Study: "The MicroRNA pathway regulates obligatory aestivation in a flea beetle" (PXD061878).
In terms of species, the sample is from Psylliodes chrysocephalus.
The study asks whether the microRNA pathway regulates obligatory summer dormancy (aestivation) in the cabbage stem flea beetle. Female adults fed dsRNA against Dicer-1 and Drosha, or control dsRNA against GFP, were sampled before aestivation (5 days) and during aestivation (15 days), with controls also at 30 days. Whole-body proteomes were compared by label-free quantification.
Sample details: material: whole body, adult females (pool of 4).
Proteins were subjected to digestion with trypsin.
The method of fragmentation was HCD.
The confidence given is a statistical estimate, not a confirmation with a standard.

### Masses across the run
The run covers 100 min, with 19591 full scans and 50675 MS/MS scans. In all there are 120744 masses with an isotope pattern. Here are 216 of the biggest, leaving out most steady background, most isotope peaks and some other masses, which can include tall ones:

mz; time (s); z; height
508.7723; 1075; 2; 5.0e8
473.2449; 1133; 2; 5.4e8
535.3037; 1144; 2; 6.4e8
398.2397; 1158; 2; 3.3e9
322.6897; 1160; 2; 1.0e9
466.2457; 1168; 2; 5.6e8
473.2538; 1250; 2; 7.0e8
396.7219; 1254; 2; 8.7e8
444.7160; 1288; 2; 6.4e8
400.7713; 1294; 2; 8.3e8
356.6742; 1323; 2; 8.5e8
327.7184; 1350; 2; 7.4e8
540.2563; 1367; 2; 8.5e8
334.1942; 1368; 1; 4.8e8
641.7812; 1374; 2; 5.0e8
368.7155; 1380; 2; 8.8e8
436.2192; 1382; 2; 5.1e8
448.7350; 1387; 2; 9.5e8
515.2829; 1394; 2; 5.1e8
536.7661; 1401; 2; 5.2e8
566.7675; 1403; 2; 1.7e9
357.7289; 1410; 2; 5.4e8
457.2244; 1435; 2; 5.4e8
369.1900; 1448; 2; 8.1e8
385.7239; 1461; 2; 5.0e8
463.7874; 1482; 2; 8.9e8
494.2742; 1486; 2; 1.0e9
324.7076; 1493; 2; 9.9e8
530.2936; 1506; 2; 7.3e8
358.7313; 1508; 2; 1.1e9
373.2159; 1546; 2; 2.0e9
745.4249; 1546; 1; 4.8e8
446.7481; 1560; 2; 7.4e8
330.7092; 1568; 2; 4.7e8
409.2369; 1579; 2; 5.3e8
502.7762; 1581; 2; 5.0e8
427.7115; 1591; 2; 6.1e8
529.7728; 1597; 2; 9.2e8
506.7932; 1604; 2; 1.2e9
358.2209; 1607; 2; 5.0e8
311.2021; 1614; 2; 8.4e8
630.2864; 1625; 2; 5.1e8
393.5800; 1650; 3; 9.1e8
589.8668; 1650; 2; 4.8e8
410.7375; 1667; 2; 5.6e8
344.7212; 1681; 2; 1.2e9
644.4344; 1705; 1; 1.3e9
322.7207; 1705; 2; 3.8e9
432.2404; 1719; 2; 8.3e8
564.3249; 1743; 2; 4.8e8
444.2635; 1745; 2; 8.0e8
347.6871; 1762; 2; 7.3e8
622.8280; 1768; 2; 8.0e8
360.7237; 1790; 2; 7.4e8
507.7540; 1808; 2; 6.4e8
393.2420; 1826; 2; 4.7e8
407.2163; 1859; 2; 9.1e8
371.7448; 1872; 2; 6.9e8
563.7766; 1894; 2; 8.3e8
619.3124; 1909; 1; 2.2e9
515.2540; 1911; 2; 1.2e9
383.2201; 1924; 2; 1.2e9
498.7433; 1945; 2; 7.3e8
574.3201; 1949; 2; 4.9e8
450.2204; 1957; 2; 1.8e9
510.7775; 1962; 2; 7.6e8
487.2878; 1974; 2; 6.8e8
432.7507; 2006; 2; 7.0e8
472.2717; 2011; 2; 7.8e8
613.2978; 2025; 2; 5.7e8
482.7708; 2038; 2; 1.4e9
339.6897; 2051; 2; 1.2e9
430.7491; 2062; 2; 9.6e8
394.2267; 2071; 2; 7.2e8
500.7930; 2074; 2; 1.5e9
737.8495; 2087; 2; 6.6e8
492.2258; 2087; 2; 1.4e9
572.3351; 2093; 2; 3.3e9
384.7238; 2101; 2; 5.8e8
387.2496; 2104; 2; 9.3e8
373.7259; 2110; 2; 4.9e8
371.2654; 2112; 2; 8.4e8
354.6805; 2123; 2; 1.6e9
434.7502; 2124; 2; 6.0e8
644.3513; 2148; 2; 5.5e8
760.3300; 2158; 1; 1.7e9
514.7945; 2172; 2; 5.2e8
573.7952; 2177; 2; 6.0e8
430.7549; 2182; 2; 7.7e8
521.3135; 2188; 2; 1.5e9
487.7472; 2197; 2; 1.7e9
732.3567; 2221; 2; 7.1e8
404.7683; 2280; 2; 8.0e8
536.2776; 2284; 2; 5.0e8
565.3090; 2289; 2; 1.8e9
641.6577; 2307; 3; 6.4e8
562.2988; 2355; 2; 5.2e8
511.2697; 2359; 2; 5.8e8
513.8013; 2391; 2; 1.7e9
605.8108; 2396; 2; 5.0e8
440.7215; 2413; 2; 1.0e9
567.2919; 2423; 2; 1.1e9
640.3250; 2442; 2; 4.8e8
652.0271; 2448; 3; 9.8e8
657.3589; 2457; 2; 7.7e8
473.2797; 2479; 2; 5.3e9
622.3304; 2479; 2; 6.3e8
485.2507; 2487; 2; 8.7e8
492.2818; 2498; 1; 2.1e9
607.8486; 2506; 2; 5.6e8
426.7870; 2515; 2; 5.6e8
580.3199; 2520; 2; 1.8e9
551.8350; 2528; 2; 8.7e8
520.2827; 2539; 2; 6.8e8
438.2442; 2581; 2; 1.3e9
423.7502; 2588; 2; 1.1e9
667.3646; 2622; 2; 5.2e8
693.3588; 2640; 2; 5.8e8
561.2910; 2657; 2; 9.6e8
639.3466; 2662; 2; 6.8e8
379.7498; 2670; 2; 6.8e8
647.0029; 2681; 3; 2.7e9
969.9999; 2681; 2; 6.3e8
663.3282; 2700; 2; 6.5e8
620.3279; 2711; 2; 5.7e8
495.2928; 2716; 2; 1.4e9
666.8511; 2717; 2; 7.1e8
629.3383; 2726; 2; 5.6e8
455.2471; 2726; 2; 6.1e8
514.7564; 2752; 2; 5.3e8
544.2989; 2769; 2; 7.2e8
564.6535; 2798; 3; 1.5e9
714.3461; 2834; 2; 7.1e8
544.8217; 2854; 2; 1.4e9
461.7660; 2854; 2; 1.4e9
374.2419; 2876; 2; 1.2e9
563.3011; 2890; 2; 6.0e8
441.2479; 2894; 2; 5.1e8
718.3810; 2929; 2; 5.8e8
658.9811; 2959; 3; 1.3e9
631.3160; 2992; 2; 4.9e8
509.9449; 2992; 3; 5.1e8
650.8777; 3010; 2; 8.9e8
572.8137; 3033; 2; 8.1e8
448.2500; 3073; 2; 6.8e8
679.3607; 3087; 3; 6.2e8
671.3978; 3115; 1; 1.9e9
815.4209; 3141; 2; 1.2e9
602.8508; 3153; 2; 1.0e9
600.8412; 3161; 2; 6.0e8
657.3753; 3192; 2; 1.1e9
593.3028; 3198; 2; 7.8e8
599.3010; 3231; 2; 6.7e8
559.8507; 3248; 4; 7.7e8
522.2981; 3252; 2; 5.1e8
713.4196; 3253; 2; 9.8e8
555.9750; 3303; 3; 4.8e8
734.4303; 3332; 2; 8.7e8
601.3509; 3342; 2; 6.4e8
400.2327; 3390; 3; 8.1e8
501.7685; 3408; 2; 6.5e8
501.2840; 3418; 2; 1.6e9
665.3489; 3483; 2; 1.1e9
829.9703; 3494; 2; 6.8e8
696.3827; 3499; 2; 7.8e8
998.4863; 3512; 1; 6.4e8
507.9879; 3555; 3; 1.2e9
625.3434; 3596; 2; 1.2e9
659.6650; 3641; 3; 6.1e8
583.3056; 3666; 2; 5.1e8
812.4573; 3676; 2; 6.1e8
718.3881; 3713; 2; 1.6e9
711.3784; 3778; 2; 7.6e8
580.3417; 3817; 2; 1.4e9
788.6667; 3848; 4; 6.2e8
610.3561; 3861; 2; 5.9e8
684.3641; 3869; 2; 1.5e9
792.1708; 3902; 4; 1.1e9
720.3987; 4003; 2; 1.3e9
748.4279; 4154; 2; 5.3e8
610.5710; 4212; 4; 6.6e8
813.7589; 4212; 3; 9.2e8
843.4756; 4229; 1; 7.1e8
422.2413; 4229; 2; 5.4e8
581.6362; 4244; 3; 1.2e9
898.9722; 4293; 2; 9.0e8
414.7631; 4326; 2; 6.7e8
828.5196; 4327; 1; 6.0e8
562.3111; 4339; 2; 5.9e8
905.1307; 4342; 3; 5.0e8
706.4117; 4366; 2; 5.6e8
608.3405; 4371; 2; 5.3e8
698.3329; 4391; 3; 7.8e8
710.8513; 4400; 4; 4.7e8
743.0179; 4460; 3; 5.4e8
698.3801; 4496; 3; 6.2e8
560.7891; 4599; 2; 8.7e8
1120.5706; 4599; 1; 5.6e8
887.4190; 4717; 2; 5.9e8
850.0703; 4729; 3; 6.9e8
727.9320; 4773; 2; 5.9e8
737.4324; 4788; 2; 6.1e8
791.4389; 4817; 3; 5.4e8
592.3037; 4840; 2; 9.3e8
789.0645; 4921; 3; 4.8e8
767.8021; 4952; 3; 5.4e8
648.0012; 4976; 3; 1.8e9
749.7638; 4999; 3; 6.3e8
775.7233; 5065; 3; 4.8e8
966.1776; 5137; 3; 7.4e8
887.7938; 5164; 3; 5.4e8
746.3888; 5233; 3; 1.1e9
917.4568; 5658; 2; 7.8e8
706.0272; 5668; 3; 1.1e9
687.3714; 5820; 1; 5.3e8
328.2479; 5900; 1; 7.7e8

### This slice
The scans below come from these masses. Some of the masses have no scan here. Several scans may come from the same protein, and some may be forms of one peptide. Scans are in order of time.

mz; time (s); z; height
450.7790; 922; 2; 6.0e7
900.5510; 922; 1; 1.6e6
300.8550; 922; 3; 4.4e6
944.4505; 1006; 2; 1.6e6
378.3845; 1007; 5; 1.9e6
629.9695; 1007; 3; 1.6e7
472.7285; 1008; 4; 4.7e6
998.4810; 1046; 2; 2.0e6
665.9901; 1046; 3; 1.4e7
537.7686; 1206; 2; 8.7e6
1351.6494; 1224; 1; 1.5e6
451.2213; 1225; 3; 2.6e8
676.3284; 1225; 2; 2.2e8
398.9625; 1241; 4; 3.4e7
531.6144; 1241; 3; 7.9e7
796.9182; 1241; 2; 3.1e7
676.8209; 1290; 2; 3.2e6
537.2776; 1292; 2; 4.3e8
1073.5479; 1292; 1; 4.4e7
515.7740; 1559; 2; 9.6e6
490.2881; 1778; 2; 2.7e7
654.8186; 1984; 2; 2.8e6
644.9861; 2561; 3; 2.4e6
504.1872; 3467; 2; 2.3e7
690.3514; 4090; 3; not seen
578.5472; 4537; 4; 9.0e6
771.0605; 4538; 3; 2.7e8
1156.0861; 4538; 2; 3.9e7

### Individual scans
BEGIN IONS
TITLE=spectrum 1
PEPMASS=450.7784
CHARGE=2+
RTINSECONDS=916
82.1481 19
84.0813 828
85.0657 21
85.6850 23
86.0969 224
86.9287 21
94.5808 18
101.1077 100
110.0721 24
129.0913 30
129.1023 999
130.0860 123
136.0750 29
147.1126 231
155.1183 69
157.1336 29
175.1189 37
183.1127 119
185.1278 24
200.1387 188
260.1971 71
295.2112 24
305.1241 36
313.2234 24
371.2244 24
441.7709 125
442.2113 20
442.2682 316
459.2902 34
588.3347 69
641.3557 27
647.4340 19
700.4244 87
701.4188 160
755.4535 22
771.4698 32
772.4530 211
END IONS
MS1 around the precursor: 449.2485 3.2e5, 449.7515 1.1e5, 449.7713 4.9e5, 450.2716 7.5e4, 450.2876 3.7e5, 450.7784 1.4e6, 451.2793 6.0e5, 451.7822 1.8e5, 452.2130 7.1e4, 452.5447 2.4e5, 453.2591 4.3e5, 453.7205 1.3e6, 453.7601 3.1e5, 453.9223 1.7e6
Candidates, best first:
* KALEAQIK (very strong)
From: Myosin heavy chain, muscle (PSYICH_LOCUS1747, A0A9P0CBR1)
Fragment ions: 129.1023 is y1-18, 84.0813 is imm K-17, 442.2682 is b4, 147.1126 is y1, 86.0969 is imm L/I, 772.4530 is y7, 200.1387 is b2, 701.4188 is y6, 441.7709 is precursor-18^2+, 130.0860 is y1-17, 183.1127 is b2-17, 101.1077 is a1, 260.1971 is y2, 588.3347 is y5, 459.2902 is y4, 157.1336 is int(AL-28), 641.3557 is b6, 313.2234 is b3, 295.2112 is b3-18, 371.2244 is y3-17, 185.1278 is int(AL)

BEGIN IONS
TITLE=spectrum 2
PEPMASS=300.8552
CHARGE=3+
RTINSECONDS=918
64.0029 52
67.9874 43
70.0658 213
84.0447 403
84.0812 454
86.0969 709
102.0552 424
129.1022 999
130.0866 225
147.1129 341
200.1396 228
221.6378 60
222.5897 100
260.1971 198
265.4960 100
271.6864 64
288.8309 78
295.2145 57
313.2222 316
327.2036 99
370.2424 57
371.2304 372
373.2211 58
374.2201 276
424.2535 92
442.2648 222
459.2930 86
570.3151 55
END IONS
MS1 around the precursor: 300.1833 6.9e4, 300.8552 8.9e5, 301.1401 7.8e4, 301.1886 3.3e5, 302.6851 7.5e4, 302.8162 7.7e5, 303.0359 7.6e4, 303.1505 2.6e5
The same neutral mass as scan 1, in a different charge state and at about the same time. The peaks in common include that scan's b2, b3, b4, y1, y2 and y4.
Candidates, best first:
* KALEAQIK (very strong)
From: Myosin heavy chain, muscle (PSYICH_LOCUS1747, A0A9P0CBR1)
Fragment ions: 129.1022 is y1-18, 86.0969 is imm L/I, 84.0812 is imm K-17, 102.0552 is imm E, 84.0447 is imm E-18, 371.2304 is y3-17, 147.1129 is y1, 313.2222 is b3, 200.1396 is b2, 130.0866 is y1-17, 442.2648 is b4, 260.1971 is y2, 424.2535 is b4-18, 459.2930 is y4, 221.6378 is b4^2+, 370.2424 is y3-18, 295.2145 is b3-18

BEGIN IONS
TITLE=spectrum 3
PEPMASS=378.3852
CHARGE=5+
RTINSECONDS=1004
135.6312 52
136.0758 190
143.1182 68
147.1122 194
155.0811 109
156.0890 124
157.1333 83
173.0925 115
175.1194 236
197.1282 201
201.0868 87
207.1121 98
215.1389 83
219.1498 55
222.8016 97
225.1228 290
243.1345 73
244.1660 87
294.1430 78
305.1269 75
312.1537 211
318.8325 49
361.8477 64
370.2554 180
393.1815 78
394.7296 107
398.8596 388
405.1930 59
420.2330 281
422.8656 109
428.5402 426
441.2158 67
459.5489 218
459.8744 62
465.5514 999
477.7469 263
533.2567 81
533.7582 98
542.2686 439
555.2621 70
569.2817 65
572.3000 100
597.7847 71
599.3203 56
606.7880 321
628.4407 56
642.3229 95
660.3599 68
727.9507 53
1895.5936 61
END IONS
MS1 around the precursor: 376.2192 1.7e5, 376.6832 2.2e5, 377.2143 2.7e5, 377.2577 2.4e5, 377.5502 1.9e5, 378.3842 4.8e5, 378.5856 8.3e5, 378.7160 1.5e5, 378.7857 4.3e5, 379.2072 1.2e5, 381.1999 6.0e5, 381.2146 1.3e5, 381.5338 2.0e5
Candidates, best first:
* ELSFQAEEDRKNHER (very strong)
From: Myosin heavy chain, muscle (PSYICH_LOCUS1747, A0A9P0CBR1)
Fragment ions: 542.2686 is y8^2+, 428.5402 is y10^3+, 606.7880 is y9^2+, 225.1228 is b2-18, 420.2330 is y6^2+, 477.7469 is y7^2+, 175.1194 is y1, 312.1537 is b3-18, 173.0925 is int(AE-28), 533.7582 is y8-17^2+, 201.0868 is int(AE), 215.1389 is a2, 533.2567 is y8-18^2+, 243.1345 is b2, 597.7847 is y9-18^2+, 555.2621 is y4, 441.2158 is y3, 361.8477 is y8^3+, 318.8325 is y7^3+

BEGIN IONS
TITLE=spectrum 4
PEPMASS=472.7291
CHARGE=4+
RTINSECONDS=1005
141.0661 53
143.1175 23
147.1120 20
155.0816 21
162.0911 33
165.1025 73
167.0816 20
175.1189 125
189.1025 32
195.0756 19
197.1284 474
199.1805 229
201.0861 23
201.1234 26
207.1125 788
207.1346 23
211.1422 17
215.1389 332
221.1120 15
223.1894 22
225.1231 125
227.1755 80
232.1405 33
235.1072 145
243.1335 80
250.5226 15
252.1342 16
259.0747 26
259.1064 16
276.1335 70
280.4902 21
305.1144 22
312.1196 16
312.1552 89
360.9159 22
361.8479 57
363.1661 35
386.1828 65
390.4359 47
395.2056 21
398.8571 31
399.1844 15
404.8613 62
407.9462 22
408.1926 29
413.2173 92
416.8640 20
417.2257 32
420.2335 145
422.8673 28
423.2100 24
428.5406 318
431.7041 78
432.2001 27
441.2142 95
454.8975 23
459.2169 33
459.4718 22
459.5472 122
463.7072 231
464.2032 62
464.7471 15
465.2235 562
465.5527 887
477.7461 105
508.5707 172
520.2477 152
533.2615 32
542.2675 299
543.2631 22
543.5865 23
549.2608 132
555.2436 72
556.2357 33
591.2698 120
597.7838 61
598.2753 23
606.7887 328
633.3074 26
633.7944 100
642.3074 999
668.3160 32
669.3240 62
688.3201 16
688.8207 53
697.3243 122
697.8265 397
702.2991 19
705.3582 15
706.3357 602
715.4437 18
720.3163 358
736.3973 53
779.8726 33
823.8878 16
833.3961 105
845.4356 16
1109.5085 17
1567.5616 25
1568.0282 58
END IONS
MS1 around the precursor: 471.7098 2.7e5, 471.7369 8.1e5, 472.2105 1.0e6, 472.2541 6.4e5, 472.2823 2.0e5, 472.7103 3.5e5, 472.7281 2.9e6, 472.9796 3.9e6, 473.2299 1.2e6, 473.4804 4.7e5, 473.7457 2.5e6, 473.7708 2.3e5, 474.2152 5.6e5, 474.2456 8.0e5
The same neutral mass as scan 3, in a different charge state and at about the same time. Shared peaks include scan 3's b2, y1, y6^2+, y7^2+, y8^2+, y8^3+, y9^2+ and y10^3+.
Candidates, best first:
* ELSFQAEEDRKNHER (very strong)
From: Myosin heavy chain, muscle (PSYICH_LOCUS1747, A0A9P0CBR1)
Fragment ions: 642.3074 is y10^2+, 207.1125 is int(SF-28), 706.3357 is y11^2+, 697.8265 is y11-17^2+, 215.1389 is a2, 606.7887 is y9^2+, 428.5406 is y10^3+, 542.2675 is y8^2+, 520.2477 is y12^3+, 420.2335 is y6^2+, 235.1072 is int(SF), 549.2608 is y13^3+, 175.1189 is y1, 225.1231 is b2-18, 697.3243 is y11-18^2+, 477.7461 is y7^2+, 633.7944 is y10-17^2+, 312.1552 is b3-18, 243.1335 is b2, 276.1335 is int(FQ), 404.8613 is y9^3+, 597.7838 is y9-18^2+, 361.8479 is y8^3+, 390.4359 is y12^4+, 363.1661 is int(SFQ), 779.8726 is y12^2+, 533.2615 is y8-18^2+, 633.3074 is y10-18^2+, 201.1234 is int(LS), 423.2100 is y3-18, 201.0861 is int(AE), 598.2753 is y9-17^2+, 280.4902 is y6^3+, 221.1120 is y3^2+

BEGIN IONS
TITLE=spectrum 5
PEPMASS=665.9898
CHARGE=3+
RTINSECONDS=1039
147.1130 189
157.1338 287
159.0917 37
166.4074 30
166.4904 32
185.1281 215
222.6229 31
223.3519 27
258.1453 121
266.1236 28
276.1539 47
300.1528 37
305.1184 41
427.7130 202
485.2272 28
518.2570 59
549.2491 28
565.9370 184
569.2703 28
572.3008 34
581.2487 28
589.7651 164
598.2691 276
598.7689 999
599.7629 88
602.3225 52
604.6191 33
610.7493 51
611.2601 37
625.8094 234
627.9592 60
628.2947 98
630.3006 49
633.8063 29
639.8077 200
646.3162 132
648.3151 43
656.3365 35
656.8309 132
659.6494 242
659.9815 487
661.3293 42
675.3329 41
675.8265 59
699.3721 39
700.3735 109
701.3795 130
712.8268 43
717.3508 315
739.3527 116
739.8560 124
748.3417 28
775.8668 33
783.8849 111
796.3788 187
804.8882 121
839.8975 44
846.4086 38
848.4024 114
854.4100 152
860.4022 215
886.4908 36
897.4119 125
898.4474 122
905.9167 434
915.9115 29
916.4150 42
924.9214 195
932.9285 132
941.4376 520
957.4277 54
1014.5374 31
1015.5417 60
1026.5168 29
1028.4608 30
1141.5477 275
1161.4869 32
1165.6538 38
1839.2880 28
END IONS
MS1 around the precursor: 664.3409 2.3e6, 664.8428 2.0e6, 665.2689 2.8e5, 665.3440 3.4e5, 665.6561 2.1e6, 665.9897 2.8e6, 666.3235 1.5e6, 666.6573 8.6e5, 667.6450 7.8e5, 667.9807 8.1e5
Candidates, best first:
* LADELRAEQDHAQNQEK as its M+1 isotope (very strong)
From: Myosin heavy chain, muscle (PSYICH_LOCUS1747, A0A9P0CBR1)
Fragment ions: 941.4376 is y16^2+, 659.9815 is precursor-17^3+, 905.9167 is y15^2+, 717.3508 is y6, 157.1338 is a2, 1141.5477 is b10, 659.6494 is precursor-18^3+, 860.4022 is b15^2+, 185.1281 is b2, 427.7130 is y7^2+, 639.8077 is b11^2+, 924.9214 is b16^2+, 147.1130 is y1, 796.3788 is b14^2+, 565.9370 is y14^3+, 854.4100 is y7, 646.3162 is y5, 932.9285 is y16-17^2+, 897.4119 is y15-17^2+, 739.8560 is b13^2+ iso1, 898.4474 is b8, 258.1453 is y2-18, 739.3527 is b13^2+, 848.4024 is y14^2+, 783.8849 is y13^2+, 628.2947 is y5-18, 627.9592 is y16^3+, 518.2570 is y4, 276.1539 is y2, 839.8975 is y14-17^2+, 916.4150 is b16-17^2+, 675.3329 is b12^2+, 300.1528 is b3, 1026.5168 is b9, 915.9115 is b16-18^2+, 549.2491 is y9^2+, 485.2272 is y8^2+

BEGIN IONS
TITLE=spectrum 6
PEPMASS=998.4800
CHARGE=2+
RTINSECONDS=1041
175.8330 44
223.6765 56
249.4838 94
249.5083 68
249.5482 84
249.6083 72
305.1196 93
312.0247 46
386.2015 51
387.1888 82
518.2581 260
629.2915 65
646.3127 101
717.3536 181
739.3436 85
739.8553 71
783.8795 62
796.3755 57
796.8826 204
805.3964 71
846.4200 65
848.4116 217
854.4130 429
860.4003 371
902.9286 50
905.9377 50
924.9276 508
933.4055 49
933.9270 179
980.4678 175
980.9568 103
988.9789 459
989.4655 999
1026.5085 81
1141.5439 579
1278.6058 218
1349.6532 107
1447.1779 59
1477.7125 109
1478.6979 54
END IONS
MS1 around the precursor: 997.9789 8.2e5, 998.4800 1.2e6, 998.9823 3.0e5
Candidates, best first:
* LADELRAEQDHAQNQEK as its M+1 isotope (very strong)
From: Myosin heavy chain, muscle (PSYICH_LOCUS1747, A0A9P0CBR1)
Fragment ions: 989.4655 is precursor-17^2+, 1141.5439 is b10, 924.9276 is b16^2+, 988.9789 is precursor-18^2+, 854.4130 is y7, 860.4003 is b15^2+, 518.2581 is y4, 1278.6058 is b11, 848.4116 is y14^2+, 796.8826 is b14^2+ iso1, 717.3536 is y6, 1477.7125 is b13, 1349.6532 is b12, 646.3127 is y5, 739.3436 is b13^2+, 387.1888 is y3-17, 1026.5085 is b9, 629.2915 is y5-17, 783.8795 is y13^2+, 796.3755 is b14^2+, 386.2015 is y3-18

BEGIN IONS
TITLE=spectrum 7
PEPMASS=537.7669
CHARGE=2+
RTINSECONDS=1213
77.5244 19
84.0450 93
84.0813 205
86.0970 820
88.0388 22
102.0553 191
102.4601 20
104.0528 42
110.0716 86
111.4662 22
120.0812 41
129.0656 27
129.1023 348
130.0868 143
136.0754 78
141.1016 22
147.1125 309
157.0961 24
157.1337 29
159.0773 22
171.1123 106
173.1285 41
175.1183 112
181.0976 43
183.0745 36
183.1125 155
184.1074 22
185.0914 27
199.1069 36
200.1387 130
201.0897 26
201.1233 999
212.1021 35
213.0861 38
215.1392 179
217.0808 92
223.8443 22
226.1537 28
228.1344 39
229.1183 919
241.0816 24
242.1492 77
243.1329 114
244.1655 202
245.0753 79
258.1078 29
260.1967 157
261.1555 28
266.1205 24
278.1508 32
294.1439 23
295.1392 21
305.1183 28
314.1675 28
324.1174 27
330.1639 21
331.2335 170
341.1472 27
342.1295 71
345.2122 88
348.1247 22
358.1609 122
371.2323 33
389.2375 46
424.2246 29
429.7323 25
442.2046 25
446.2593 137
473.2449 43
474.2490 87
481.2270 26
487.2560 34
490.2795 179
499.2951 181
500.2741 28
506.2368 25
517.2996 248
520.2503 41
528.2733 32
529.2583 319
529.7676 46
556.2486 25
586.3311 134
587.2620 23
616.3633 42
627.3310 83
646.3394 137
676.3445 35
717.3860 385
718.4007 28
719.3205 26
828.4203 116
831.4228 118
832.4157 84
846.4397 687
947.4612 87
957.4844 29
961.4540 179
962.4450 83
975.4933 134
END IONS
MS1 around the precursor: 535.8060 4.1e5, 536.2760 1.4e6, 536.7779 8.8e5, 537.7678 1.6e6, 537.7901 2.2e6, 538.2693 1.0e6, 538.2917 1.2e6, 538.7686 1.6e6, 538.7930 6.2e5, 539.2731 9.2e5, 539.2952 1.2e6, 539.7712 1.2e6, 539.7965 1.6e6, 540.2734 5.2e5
Candidates, best first:
* LDEAEAN(+0.98)ALK (very strong)
From: Myosin heavy chain, muscle (PSYICH_LOCUS1747, A0A9P0CBR1)
Fragment ions: 201.1233 is a2, 229.1183 is b2, 86.0970 is imm L/I, 129.1023 is y1-18, 529.2583 is precursor-17^2+, 147.1125 is y1, 517.2996 is y5, 84.0813 is imm K-17, 102.0553 is imm E, 961.4540 is y9, 331.2335 is y3, 260.1967 is y2, 130.0868 is y1-17, 646.3394 is y6, 446.2593 is y4, 358.1609 is b3, 84.0450 is imm E-18, 217.0808 is int(DE-28), 245.0753 is int(DE), 258.1078 is int(AN(+0.98)A), 500.2741 is y5-17, 481.2270 is y9^2+, 88.0388 is imm D, 330.1639 is a3

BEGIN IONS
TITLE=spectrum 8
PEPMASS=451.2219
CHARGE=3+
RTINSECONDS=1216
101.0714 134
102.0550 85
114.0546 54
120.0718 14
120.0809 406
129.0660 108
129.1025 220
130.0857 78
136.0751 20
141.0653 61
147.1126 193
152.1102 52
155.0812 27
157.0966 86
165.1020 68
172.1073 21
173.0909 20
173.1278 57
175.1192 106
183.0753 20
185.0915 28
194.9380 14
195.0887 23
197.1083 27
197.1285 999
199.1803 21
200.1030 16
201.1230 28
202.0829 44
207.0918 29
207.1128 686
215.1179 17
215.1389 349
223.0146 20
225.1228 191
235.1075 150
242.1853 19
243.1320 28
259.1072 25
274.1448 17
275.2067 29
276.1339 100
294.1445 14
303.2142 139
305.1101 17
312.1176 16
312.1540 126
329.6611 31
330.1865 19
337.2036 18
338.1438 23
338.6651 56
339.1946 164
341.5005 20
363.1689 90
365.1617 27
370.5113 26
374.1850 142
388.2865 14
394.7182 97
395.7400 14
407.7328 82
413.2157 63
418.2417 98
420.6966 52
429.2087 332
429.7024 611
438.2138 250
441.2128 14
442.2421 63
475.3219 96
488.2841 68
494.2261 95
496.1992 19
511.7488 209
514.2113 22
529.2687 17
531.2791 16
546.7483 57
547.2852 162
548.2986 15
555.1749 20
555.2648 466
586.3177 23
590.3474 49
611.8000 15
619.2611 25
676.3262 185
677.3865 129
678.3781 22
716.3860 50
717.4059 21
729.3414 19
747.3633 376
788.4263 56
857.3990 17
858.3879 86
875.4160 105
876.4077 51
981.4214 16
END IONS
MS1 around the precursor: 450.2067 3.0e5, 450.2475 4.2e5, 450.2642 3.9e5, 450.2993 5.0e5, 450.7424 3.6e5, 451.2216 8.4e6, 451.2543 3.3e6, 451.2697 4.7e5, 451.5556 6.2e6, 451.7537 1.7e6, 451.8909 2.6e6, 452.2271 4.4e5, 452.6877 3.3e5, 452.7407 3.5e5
Relative to scan 4, this peptide measures about 536.24 Da lighter. The peaks in common include scan 4's b2. Shifted by that mass, divided by the ion's charge: scan 4's y6^2+ to 152.1102 (y2^2+ here), y8^2+ to 274.1448 (y4^2+ here), y9^2+ to 338.6651 (y5^2+ here), y10^2+ to 374.1850 (y6^2+ here), y11^2+ to 438.2138 (y7^2+ here).
Candidates, best first:
* ELSFQAEEDRK (very strong)
From: Myosin heavy chain, muscle (PSYICH_LOCUS1747, A0A9P0CBR1)
Fragment ions: 207.1128 is int(SF-28), 429.7024 is y7-17^2+, 555.2648 is y9^2+, 120.0809 is imm F, 747.3633 is y6, 215.1389 is a2, 429.2087 is y7-18^2+, 438.2138 is y7^2+, 129.1025 is y1-18, 511.7488 is y8^2+, 147.1126 is y1, 225.1228 is b2-18, 676.3262 is b6, 547.2852 is y4, 235.1075 is int(SF), 374.1850 is y6^2+, 303.2142 is y2, 101.0714 is imm Q, 312.1540 is b3-18, 875.4160 is y7, 276.1339 is int(FQ), 418.2417 is y3, 858.3879 is y7-17, 102.0550 is a1, 130.0857 is y1-17, 546.7483 is y9-17^2+, 173.1278 is int(LS-28), 338.6651 is y5^2+, 152.1102 is y2^2+, 329.6611 is y5-18^2+, 201.1230 is int(LS), 243.1320 is b2, 370.5113 is y9^3+, 172.1073 is int(QA-28), 341.5005 is y8^3+, 729.3414 is y6-18, 274.1448 is y4^2+, 529.2687 is y4-18, 857.3990 is y7-18, 200.1030 is int(QA), 611.8000 is y10^2+

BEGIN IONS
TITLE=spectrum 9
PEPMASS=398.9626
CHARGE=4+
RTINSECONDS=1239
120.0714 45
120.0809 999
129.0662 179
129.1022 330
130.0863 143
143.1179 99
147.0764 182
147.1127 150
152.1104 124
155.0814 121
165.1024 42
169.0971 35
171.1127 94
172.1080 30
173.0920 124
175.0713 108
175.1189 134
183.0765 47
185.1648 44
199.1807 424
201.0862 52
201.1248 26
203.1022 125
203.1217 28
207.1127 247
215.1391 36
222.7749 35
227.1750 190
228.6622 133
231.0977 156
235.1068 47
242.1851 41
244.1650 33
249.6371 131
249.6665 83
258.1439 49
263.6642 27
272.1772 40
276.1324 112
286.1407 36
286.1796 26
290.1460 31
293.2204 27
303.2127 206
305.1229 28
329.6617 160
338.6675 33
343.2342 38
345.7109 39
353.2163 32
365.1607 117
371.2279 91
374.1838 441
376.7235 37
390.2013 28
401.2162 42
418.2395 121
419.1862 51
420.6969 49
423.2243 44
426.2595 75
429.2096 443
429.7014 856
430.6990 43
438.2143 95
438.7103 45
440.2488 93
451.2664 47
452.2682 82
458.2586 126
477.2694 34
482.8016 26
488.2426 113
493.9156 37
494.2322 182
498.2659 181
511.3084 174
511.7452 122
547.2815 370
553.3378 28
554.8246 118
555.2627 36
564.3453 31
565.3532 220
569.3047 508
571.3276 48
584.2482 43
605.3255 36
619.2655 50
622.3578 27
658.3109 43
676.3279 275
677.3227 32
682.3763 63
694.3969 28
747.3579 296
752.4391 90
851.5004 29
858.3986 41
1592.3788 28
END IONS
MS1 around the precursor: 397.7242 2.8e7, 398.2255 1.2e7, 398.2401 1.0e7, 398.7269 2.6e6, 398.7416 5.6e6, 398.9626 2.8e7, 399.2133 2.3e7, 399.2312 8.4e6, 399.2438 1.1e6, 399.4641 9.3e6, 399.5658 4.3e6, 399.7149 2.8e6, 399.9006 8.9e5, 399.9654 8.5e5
Relative to scan 8, this peptide measures about 241.18 Da heavier. The peaks in common include scan 8's y3, y4, y5^2+, y6, y6^2+, y7^2+, y8^2+ and y9^2+.
Candidates, best first:
* IKELSFQAEEDRK (very strong)
From: Myosin heavy chain, muscle (PSYICH_LOCUS1747, A0A9P0CBR1)
Fragment ions: 120.0809 is imm F, 429.7014 is y7-17^2+, 429.2096 is y7-18^2+, 374.1838 is y6^2+, 547.2815 is y4, 129.1022 is y1-18, 747.3579 is y6, 676.3279 is y5, 207.1127 is int(SF-28), 303.2127 is y2, 329.6617 is y5-18^2+, 147.1127 is y1, 130.0863 is y1-17, 458.2586 is int(KELS), 173.0920 is int(AE-28), 152.1104 is y2^2+, 511.7452 is y8^2+, 418.2395 is y3, 276.1324 is int(FQ), 438.2143 is y7^2+, 371.2279 is b3, 201.0862 is int(AE), 258.1439 is int(KE), 183.0765 is int(AE-18), 235.1068 is int(SF), 658.3109 is y5-18, 401.2162 is y3-17, 242.1851 is b2, 858.3986 is y7-17, 343.2342 is a3, 493.9156 is y12^3+, 555.2627 is y9^2+, 338.6675 is y5^2+, 353.2163 is b3-18, 553.3378 is b5-18, 286.1796 is b5^2+, 201.1248 is int(LS)

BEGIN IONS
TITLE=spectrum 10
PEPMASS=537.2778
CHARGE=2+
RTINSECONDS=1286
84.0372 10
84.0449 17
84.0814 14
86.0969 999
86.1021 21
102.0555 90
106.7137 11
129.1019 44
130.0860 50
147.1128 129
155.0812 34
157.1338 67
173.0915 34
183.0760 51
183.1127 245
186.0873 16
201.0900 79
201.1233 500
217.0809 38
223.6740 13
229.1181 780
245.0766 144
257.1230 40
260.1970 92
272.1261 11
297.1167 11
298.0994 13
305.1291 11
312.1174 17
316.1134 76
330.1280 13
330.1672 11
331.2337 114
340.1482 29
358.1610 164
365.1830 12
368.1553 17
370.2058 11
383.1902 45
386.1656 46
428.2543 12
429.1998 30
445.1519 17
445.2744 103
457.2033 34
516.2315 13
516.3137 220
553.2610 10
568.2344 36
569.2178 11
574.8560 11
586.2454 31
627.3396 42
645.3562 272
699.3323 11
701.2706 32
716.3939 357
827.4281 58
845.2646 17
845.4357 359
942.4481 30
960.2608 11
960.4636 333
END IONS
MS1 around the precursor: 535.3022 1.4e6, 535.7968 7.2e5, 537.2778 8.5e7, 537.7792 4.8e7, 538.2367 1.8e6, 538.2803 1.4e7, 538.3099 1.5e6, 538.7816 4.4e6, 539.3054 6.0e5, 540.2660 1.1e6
Compared with scan 7, the neutral mass is about 0.98 Da lighter. Recurring here: scan 7's b2, b3, y1, y2 and y3. Shifted by that mass: that scan's y4 to 445.2744, y5 to 516.3137, y6 to 645.3562, y9 to 960.4636.
Candidates, best first:
* LDEAEANALK (very strong)
From: Myosin heavy chain, muscle (PSYICH_LOCUS1747, A0A9P0CBR1)
Fragment ions: 86.0969 is imm L/I, 229.1181 is b2, 201.1233 is a2, 845.4357 is y8, 716.3939 is y7, 960.4636 is y9, 645.3562 is y6, 516.3137 is y5, 358.1610 is b3, 245.0766 is int(DE), 147.1128 is y1, 331.2337 is y3, 445.2744 is y4, 260.1970 is y2, 102.0555 is imm E, 316.1134 is int(DEA), 827.4281 is y8-18, 130.0860 is y1-17, 386.1656 is int(AEAN), 129.1019 is y1-18, 627.3396 is y6-18, 257.1230 is int(ANA), 217.0809 is int(DE-28), 942.4481 is y9-18, 429.1998 is b4, 340.1482 is b3-18, 312.1174 is int(EAE-18), 84.0449 is imm E-18, 186.0873 is int(AN), 84.0814 is imm K-17, 330.1280 is int(EAE), 428.2543 is y4-17, 370.2058 is int(ANAL), 330.1672 is a3, 272.1261 is int(AEA)

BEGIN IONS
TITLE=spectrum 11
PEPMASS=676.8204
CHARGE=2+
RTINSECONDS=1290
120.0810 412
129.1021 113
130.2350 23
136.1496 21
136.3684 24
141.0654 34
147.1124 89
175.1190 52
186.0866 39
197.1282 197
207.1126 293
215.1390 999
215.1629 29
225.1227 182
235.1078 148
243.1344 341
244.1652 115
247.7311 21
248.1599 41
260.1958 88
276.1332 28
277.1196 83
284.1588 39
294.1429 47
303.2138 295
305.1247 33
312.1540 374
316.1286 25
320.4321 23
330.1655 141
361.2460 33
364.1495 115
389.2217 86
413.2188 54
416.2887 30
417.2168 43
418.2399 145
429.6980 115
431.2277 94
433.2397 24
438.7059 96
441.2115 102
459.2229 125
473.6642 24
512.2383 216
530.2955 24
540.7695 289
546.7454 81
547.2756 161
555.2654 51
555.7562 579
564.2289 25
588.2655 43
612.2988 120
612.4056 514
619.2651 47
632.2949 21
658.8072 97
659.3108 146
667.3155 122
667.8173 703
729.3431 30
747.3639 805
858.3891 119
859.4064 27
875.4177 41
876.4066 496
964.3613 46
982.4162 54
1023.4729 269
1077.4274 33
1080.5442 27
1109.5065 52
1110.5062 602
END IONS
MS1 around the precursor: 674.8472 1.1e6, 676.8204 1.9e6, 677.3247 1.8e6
Relative to scan 8, the neutral mass is about 0.98 Da heavier. Shared peaks include that scan's b2, y1, y2, y3 and y6. Moved by the same mass, divided by the ion's charge: scan 8's y7 to 876.4066, y7^2+ to 438.7059, y8^2+ to 512.2383, y9^2+ to 555.7562, y10^2+ to 612.2988.
Candidates, best first:
* ELSFQ(+0.98)AEEDRK (very strong)
From: Myosin heavy chain, muscle (PSYICH_LOCUS1747, A0A9P0CBR1)
Fragment ions: 215.1390 is a2, 747.3639 is y6, 667.8173 is precursor-18^2+, 1110.5062 is y9, 555.7562 is y9^2+, 876.4066 is y7, 120.0810 is imm F, 312.1540 is b3-18, 243.1344 is b2, 303.2138 is y2, 207.1126 is int(SF-28), 1023.4729 is y8, 512.2383 is y8^2+, 225.1227 is b2-18, 235.1078 is int(SF), 418.2399 is y3, 330.1655 is b3, 459.2229 is b4-18, 612.2988 is y10^2+, 858.3891 is y7-18, 429.6980 is y7-18^2+, 364.1495 is int(SFQ(+0.98)), 129.1021 is y1-18, 438.7059 is y7^2+, 147.1124 is y1, 277.1196 is int(FQ(+0.98)), 546.7454 is y9-18^2+, 588.2655 is b5-18

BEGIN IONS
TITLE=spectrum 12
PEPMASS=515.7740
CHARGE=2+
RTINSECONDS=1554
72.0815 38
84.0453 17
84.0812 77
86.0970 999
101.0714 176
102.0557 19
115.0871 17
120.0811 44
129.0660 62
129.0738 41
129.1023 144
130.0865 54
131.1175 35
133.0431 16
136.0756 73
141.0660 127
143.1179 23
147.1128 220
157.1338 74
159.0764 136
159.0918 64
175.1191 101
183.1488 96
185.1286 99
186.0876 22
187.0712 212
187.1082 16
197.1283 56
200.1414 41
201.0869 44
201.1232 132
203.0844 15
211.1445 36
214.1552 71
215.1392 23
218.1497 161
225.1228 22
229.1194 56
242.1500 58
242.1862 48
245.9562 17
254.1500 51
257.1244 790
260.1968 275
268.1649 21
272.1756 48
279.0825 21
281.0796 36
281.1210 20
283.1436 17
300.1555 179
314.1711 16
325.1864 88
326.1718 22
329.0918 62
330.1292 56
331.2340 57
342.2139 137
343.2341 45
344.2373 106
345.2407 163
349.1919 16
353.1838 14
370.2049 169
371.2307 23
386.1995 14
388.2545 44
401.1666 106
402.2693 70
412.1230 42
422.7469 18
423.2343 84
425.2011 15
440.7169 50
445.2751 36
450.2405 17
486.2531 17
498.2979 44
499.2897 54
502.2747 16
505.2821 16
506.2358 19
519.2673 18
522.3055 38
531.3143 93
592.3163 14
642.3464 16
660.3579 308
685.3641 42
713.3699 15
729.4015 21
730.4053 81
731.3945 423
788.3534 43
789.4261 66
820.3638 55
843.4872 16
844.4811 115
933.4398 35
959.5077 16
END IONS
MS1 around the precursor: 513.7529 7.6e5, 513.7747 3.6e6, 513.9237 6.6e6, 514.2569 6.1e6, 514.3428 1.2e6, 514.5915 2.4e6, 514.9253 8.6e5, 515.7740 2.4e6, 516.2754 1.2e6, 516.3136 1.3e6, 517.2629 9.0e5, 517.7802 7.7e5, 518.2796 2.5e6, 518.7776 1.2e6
Candidates, best first:
* ADLAEQ(+0.98)AIAK (very strong)
From: Myosin heavy chain, muscle (PSYICH_LOCUS1747, A0A9P0CBR1)
Fragment ions: 86.0970 is imm L/I, 731.3945 is y7, 660.3579 is y6, 147.1128 is y1, 187.0712 is b2, 300.1555 is b3, 218.1497 is y2, 129.1023 is y1-18, 159.0764 is a2, 201.1232 is y2-17, 844.4811 is y8, 401.1666 is int(AEQ(+0.98)A), 531.3143 is y5, 84.0812 is imm K-17, 402.2693 is y4, 331.2340 is y3, 330.1292 is int(AEQ(+0.98)), 130.0865 is y1-17, 200.1414 is y2-18, 102.0557 is imm E, 422.7469 is y8^2+, 84.0453 is imm E-18, 959.5077 is y9, 642.3464 is y6-18, 314.1711 is int(LAE), 353.1838 is b4-18

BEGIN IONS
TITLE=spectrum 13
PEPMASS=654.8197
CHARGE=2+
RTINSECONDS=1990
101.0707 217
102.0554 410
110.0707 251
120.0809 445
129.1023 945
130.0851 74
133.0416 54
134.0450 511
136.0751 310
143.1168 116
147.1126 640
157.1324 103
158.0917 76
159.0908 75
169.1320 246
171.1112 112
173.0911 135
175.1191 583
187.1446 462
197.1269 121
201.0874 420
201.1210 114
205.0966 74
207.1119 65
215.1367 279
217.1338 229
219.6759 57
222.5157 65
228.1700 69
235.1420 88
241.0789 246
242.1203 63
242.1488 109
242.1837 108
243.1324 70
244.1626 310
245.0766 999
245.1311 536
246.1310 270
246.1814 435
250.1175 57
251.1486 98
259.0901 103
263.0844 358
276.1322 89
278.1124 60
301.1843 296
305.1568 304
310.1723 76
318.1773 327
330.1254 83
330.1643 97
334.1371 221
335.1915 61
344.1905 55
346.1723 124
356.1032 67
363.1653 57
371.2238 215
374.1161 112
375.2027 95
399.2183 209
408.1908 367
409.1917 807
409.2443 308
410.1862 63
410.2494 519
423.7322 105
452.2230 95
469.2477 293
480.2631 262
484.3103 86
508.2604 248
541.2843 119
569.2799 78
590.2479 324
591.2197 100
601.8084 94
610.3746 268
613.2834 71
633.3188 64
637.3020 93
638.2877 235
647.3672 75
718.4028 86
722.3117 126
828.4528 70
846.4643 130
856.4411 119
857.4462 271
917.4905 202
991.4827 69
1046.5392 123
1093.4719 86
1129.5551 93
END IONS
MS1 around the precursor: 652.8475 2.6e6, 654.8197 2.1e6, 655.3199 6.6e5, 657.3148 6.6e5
Relative to scan 9, the neutral mass is about 284.20 Da lighter. Recurring here: that scan's b2 and b3. Shifted by that mass: scan 9's y3 to 134.0450 (y1 here), y4 to 263.0844 (y2 here).
Candidates, best first:
* IKELSFQAEED (very strong)
From: Myosin heavy chain, muscle (PSYICH_LOCUS1747, A0A9P0CBR1)
Fragment ions: 245.0766 is y2-18, 134.0450 is y1, 120.0809 is imm F, 102.0554 is imm E, 263.0844 is y2, 101.0707 is imm Q, 371.2238 is b3, 917.4905 is b8, 846.4643 is b7, 1046.5392 is b9, 374.1161 is y3-18, 242.1837 is b2, 423.7322 is b7^2+, 591.2197 is y5, 718.4028 is b6, 484.3103 is b4, 828.4528 is b7-18

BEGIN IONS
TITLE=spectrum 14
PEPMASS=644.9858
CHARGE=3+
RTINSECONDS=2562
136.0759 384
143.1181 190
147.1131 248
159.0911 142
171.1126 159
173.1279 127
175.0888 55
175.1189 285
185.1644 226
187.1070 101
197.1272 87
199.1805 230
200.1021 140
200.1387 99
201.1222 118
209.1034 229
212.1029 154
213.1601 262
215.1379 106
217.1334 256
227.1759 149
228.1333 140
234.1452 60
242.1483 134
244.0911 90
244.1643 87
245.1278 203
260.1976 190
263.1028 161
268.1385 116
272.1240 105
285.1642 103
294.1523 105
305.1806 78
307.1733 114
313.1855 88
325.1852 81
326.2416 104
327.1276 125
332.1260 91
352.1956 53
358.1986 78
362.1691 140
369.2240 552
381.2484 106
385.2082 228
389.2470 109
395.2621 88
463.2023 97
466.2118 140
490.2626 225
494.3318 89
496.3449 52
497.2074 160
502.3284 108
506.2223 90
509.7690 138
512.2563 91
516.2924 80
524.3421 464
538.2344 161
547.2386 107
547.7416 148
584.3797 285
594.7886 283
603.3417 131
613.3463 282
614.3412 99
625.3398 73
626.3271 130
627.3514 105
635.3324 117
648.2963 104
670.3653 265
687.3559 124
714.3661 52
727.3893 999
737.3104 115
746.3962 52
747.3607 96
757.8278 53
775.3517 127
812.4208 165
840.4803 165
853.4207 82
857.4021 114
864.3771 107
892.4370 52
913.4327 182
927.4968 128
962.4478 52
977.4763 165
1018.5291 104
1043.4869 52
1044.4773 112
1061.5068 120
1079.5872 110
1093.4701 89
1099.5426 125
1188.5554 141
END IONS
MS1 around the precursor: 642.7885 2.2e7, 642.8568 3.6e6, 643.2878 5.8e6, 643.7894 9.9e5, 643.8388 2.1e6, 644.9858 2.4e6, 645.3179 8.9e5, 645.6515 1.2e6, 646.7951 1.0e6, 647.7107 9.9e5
Candidates, best first:
* QRPTFGM(+15.99)GDSLGGPFPPR (very strong)
From: Myosin heavy chain, muscle (PSYICH_LOCUS1747, A0A9P0CBR1)
Fragment ions: 727.3893 is y7, 369.2240 is y3, 175.1189 is y1, 613.3463 is y5, 670.3653 is y6, 840.4803 is y8, 538.2344 is b10-18^2+, 212.1029 is int(GGP), 1188.5554 is b11-18, 228.1333 is int(LGG), 927.4968 is y9, 1099.5426 is y11, 687.3559 is b6, 268.1385 is b2-17, 307.1733 is y5^2+, 547.2386 is b10^2+, 285.1642 is b2, 1093.4701 is b10, 325.1852 is int(LGGP), 516.2924 is y4, 352.1956 is y3-17
Likely also present: AAVDAGYVPNDMQIGQTGK/3 at m/z 645.65, with 147.1131 is y1, 242.1483 is b3, 305.1806 is y3, 490.2626 is y5, 603.3417 is y6, 648.2963 is b7, 747.3607 is b8, 977.4763 is y9

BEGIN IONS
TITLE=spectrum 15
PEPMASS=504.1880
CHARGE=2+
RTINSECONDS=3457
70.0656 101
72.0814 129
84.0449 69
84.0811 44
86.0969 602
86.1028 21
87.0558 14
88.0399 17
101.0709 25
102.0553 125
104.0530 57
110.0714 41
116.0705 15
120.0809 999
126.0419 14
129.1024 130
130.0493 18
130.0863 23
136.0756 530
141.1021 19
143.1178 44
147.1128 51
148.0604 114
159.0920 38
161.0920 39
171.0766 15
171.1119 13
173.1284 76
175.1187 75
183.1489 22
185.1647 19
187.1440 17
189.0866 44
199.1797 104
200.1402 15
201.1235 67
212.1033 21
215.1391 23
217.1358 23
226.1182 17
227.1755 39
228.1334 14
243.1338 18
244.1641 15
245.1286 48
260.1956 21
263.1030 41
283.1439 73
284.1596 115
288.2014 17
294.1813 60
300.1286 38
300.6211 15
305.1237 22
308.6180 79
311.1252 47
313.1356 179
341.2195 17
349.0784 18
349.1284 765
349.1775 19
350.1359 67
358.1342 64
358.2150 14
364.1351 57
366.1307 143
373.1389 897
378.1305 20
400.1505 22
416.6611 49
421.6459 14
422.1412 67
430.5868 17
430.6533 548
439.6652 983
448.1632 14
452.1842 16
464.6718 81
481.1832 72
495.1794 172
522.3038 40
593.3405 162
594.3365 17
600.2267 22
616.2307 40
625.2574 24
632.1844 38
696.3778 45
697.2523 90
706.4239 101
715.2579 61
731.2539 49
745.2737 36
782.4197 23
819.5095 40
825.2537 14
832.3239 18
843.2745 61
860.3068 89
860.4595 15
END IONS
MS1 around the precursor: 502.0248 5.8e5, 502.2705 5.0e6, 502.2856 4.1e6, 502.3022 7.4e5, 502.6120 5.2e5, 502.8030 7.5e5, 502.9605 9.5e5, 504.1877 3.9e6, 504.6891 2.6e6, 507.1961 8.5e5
Candidates, best first: unidentified

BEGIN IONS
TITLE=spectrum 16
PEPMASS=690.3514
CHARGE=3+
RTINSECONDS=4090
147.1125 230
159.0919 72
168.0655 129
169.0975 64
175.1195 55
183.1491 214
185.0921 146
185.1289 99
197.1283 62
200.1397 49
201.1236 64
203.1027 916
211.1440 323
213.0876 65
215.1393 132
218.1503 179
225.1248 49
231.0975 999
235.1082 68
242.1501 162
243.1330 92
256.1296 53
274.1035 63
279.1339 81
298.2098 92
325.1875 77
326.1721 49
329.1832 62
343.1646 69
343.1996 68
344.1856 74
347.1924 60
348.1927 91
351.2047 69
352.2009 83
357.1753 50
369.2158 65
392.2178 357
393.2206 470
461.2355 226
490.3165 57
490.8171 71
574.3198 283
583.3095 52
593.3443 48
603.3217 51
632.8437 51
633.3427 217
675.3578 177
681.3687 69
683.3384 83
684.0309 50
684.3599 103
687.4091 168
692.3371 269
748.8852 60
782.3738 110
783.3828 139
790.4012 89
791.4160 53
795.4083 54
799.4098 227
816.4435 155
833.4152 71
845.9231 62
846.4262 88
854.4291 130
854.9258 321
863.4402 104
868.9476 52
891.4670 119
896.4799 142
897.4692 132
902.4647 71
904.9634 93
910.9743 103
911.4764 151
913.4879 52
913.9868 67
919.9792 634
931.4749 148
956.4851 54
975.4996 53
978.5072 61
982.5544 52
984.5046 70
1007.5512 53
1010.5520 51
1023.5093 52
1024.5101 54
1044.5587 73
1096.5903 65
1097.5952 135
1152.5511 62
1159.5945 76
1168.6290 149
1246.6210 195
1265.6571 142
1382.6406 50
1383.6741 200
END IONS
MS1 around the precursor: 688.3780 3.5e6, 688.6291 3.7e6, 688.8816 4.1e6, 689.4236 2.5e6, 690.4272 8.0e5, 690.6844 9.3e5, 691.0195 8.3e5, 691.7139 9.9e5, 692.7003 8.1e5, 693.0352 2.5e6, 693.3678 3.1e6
Candidates, best first:
* TELQTLHSDLDELLNEAK (very strong)
From: Myosin heavy chain, muscle (PSYICH_LOCUS1747, A0A9P0CBR1)
Fragment ions: 231.0975 is b2, 203.1027 is a2, 919.9792 is y16^2+, 854.9258 is y15-17^2+, 574.3198 is y5, 692.3371 is y12^2+, 147.1125 is y1, 799.4098 is y14^2+, 461.2355 is y4, 1383.6741 is y12, 1246.6210 is y11, 218.1503 is y2, 687.4091 is y6, 242.1501 is int(LQ), 816.4435 is y7, 911.4764 is y16-17^2+, 931.4749 is y8, 215.1393 is int(TL), 854.4291 is y15-18^2+, 863.4402 is y15^2+, 910.9743 is y16-18^2+, 243.1330 is int(EL), 790.4012 is y14-18^2+, 683.3384 is y12-18^2+, 352.2009 is int(TLH), 325.1875 is int(LQT-18), 1159.5945 is y10, 344.1856 is b3, 1044.5587 is y9, 984.5046 is y17^2+, 343.1996 is int(LQT), 213.0876 is b2-18, 201.1236 is y2-17, 329.1832 is y3-18, 197.1283 is int(TL-18), 748.8852 is y13^2+, 347.1924 is y3, 975.4996 is y17-18^2+, 1382.6406 is b12, 357.1753 is int(LNE), 326.1721 is b3-18, 200.1397 is y2-18, 225.1248 is int(EL-18)

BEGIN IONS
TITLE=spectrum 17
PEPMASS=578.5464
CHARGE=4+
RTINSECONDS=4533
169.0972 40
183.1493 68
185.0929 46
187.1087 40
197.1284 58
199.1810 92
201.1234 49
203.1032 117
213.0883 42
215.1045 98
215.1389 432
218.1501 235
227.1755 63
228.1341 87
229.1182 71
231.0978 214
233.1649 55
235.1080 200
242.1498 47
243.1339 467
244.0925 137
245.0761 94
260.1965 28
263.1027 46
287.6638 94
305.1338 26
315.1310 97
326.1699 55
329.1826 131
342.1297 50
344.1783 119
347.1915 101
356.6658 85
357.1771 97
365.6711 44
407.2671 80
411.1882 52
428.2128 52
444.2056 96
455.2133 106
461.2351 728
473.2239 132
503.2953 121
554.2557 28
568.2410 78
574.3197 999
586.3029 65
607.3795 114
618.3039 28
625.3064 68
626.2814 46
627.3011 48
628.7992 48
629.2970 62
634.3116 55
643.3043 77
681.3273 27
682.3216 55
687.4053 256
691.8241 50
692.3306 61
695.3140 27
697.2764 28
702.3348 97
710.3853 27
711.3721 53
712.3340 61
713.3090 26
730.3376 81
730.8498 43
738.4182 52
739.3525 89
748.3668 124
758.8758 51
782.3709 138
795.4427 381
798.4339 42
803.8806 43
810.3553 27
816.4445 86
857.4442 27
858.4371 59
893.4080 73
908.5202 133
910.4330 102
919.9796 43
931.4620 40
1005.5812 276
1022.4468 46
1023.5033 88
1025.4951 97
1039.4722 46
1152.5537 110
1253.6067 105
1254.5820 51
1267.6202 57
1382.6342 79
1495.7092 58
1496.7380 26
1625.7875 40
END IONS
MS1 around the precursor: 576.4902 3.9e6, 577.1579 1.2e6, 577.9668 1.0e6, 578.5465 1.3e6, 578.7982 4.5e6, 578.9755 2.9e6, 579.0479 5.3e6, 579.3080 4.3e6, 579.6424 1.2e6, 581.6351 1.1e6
Against scan 16, the neutral mass is about 242.12 Da heavier. Shared peaks include that scan's y2, y3, y4, y5, y6, y7, y8 and y16^2+. Moved by the same mass: scan 16's b2 to 473.2239 (b4 here), b3 to 586.3029 (b5 here).
Candidates, best first:
* LETELQTLHSDLDELLNEAK (very strong)
From: Myosin heavy chain, muscle (PSYICH_LOCUS1747, A0A9P0CBR1)
Fragment ions: 574.3197 is y5, 461.2351 is y4, 243.1339 is b2, 215.1389 is a2, 687.4053 is y6, 218.1501 is y2, 231.0978 is int(ET), 244.0925 is int(NE), 473.2239 is b4, 329.1826 is y3-18, 748.3668 is b13^2+, 344.1783 is b3, 203.1032 is int(ET-28), 455.2133 is b4-18, 347.1915 is y3, 357.1771 is int(LNE), 315.1310 is int(NEA), 444.2056 is y4-17, 245.0761 is int(DE), 287.6638 is y5^2+, 199.1810 is int(LL-28), 739.3525 is b13-18^2+, 228.1341 is int(LN), 816.4445 is y7, 229.1182 is int(DL), 625.3064 is b11-18^2+, 586.3029 is b5, 227.1755 is int(LL), 1495.7092 is b13, 1267.6202 is b11, 326.1699 is b3-18, 634.3116 is b11^2+, 428.2128 is int(LNEA), 201.1234 is y2-17, 242.1498 is int(LQ), 803.8806 is b14-18^2+, 919.9796 is y16^2+, 798.4339 is y7-18, 213.0883 is int(ET-18), 931.4620 is y8

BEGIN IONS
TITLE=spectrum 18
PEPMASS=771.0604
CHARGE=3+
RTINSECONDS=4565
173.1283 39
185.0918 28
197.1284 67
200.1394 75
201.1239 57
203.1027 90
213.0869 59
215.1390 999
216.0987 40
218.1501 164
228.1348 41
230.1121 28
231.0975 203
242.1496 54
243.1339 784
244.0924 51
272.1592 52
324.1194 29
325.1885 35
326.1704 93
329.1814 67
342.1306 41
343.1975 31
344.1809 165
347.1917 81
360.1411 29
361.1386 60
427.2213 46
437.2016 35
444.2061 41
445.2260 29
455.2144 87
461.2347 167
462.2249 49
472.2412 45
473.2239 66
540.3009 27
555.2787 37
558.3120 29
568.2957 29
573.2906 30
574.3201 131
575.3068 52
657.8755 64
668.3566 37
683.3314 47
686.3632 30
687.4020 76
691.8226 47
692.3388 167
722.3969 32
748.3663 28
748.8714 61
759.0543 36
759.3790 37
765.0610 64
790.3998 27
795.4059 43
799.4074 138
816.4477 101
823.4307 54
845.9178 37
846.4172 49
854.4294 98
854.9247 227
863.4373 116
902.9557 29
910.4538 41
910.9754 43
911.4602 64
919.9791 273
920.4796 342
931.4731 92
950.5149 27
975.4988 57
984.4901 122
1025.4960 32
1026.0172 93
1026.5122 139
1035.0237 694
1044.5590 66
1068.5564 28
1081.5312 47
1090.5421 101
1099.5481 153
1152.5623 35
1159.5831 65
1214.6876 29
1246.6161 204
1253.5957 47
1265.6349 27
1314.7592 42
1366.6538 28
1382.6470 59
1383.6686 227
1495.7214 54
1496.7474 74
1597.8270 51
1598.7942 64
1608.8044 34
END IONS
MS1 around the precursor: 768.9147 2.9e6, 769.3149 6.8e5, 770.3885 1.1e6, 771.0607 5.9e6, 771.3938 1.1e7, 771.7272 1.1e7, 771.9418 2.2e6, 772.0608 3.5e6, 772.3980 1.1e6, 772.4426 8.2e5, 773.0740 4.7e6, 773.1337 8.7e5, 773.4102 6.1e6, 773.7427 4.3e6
Same neutral mass as scan 17, in a different charge state. Recurring here: scan 17's y2, y3, y4, y5, y6, y7, y8 and y16^2+.
Candidates, best first:
* LETELQTLHSDLDELLNEAK (very strong)
From: Myosin heavy chain, muscle (PSYICH_LOCUS1747, A0A9P0CBR1)
Fragment ions: 215.1390 is a2, 243.1339 is b2, 1035.0237 is y18^2+, 920.4796 is y16^2+ iso1, 919.9791 is y16^2+, 854.9247 is y15-17^2+, 1383.6686 is y12, 1246.6161 is y11, 231.0975 is int(ET), 692.3388 is y12^2+, 461.2347 is y4, 344.1809 is b3, 218.1501 is y2, 1099.5481 is y19^2+, 1026.5122 is y18-17^2+, 799.4074 is y14^2+, 574.3201 is y5, 984.4901 is y17^2+, 863.4373 is y15^2+, 816.4477 is y7, 1090.5421 is y19-18^2+, 854.4294 is y15-18^2+, 1026.0172 is y18-18^2+, 326.1704 is b3-18, 931.4731 is y8, 203.1027 is int(ET-28), 455.2144 is b4-18, 347.1917 is y3, 687.4020 is y6, 200.1394 is y2-18, 1496.7474 is y13, 329.1814 is y3-18, 473.2239 is b4, 1044.5590 is y9, 1159.5831 is y10, 765.0610 is precursor-18^3+, 213.0869 is int(ET-18), 975.4988 is y17-18^2+, 201.1239 is y2-17, 1495.7214 is b13, 242.1496 is int(LQ), 244.0924 is int(NE), 683.3314 is y12-18^2+, 472.2412 is int(TELQ), 910.9754 is y16-18^2+, 444.2061 is y4-17, 342.1306 is int(ETE-18), 228.1348 is int(LN), 216.0987 is int(NE-28), 325.1885 is int(LQT-18), 343.1975 is int(LQT), 360.1411 is int(ETE), 445.2260 is a4, 568.2957 is b5-18, 1366.6538 is y12-17, 230.1121 is int(QT), 748.3663 is b13^2+, 790.3998 is y14-18^2+

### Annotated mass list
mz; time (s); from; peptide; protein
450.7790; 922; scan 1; KALEAQIK; Myosin heavy chain, muscle (A0A9P0CBR1)
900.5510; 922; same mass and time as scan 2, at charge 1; KALEAQIK; Myosin heavy chain, muscle (A0A9P0CBR1)
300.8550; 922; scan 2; KALEAQIK; Myosin heavy chain, muscle (A0A9P0CBR1)
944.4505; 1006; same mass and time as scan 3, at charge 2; ELSFQAEEDRKNHER; Myosin heavy chain, muscle (A0A9P0CBR1)
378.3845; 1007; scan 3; ELSFQAEEDRKNHER; Myosin heavy chain, muscle (A0A9P0CBR1)
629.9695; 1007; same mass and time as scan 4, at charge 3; ELSFQAEEDRKNHER; Myosin heavy chain, muscle (A0A9P0CBR1)
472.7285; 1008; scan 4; ELSFQAEEDRKNHER; Myosin heavy chain, muscle (A0A9P0CBR1)
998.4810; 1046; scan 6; LADELRAEQDHAQNQEK as its M+1 isotope; Myosin heavy chain, muscle (A0A9P0CBR1)
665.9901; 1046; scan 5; LADELRAEQDHAQNQEK as its M+1 isotope; Myosin heavy chain, muscle (A0A9P0CBR1)
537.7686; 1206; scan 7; LDEAEAN(+0.98)ALK; Myosin heavy chain, muscle (A0A9P0CBR1)
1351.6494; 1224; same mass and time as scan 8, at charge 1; ELSFQAEEDRK; Myosin heavy chain, muscle (A0A9P0CBR1)
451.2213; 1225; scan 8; ELSFQAEEDRK; Myosin heavy chain, muscle (A0A9P0CBR1)
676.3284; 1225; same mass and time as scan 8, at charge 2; ELSFQAEEDRK; Myosin heavy chain, muscle (A0A9P0CBR1)
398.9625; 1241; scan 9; IKELSFQAEEDRK; Myosin heavy chain, muscle (A0A9P0CBR1)
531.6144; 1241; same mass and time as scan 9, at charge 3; IKELSFQAEEDRK; Myosin heavy chain, muscle (A0A9P0CBR1)
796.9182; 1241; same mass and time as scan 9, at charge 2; IKELSFQAEEDRK; Myosin heavy chain, muscle (A0A9P0CBR1)
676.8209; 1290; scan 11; ELSFQ(+0.98)AEEDRK; Myosin heavy chain, muscle (A0A9P0CBR1)
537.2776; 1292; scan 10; LDEAEANALK; Myosin heavy chain, muscle (A0A9P0CBR1)
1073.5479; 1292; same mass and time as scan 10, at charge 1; LDEAEANALK; Myosin heavy chain, muscle (A0A9P0CBR1)
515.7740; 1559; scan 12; ADLAEQ(+0.98)AIAK; Myosin heavy chain, muscle (A0A9P0CBR1)
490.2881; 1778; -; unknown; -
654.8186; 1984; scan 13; IKELSFQAEED; Myosin heavy chain, muscle (A0A9P0CBR1)
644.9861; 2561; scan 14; QRPTFGM(+15.99)GDSLGGPFPPR; Myosin heavy chain, muscle (A0A9P0CBR1)
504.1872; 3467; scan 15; unknown; -
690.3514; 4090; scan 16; TELQTLHSDLDELLNEAK; Myosin heavy chain, muscle (A0A9P0CBR1)
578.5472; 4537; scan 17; LETELQTLHSDLDELLNEAK; Myosin heavy chain, muscle (A0A9P0CBR1)
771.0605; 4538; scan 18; LETELQTLHSDLDELLNEAK; Myosin heavy chain, muscle (A0A9P0CBR1)
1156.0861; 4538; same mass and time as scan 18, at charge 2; LETELQTLHSDLDELLNEAK; Myosin heavy chain, muscle (A0A9P0CBR1)

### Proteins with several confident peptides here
- Scans 1, 2, 3, 4, 5, 6, 7, 8, 9, 10, 11, 12, 13, 14, 16, 17 and 18: 11 peptides of Myosin heavy chain, muscle (PSYICH_LOCUS1747, A0A9P0CBR1). These scans cover residues 1727-1746, 1762-1778, 1781-1788, 1794-1803, 1844-1860, 1907-1916 and 1937-1954 of its 1962 residues.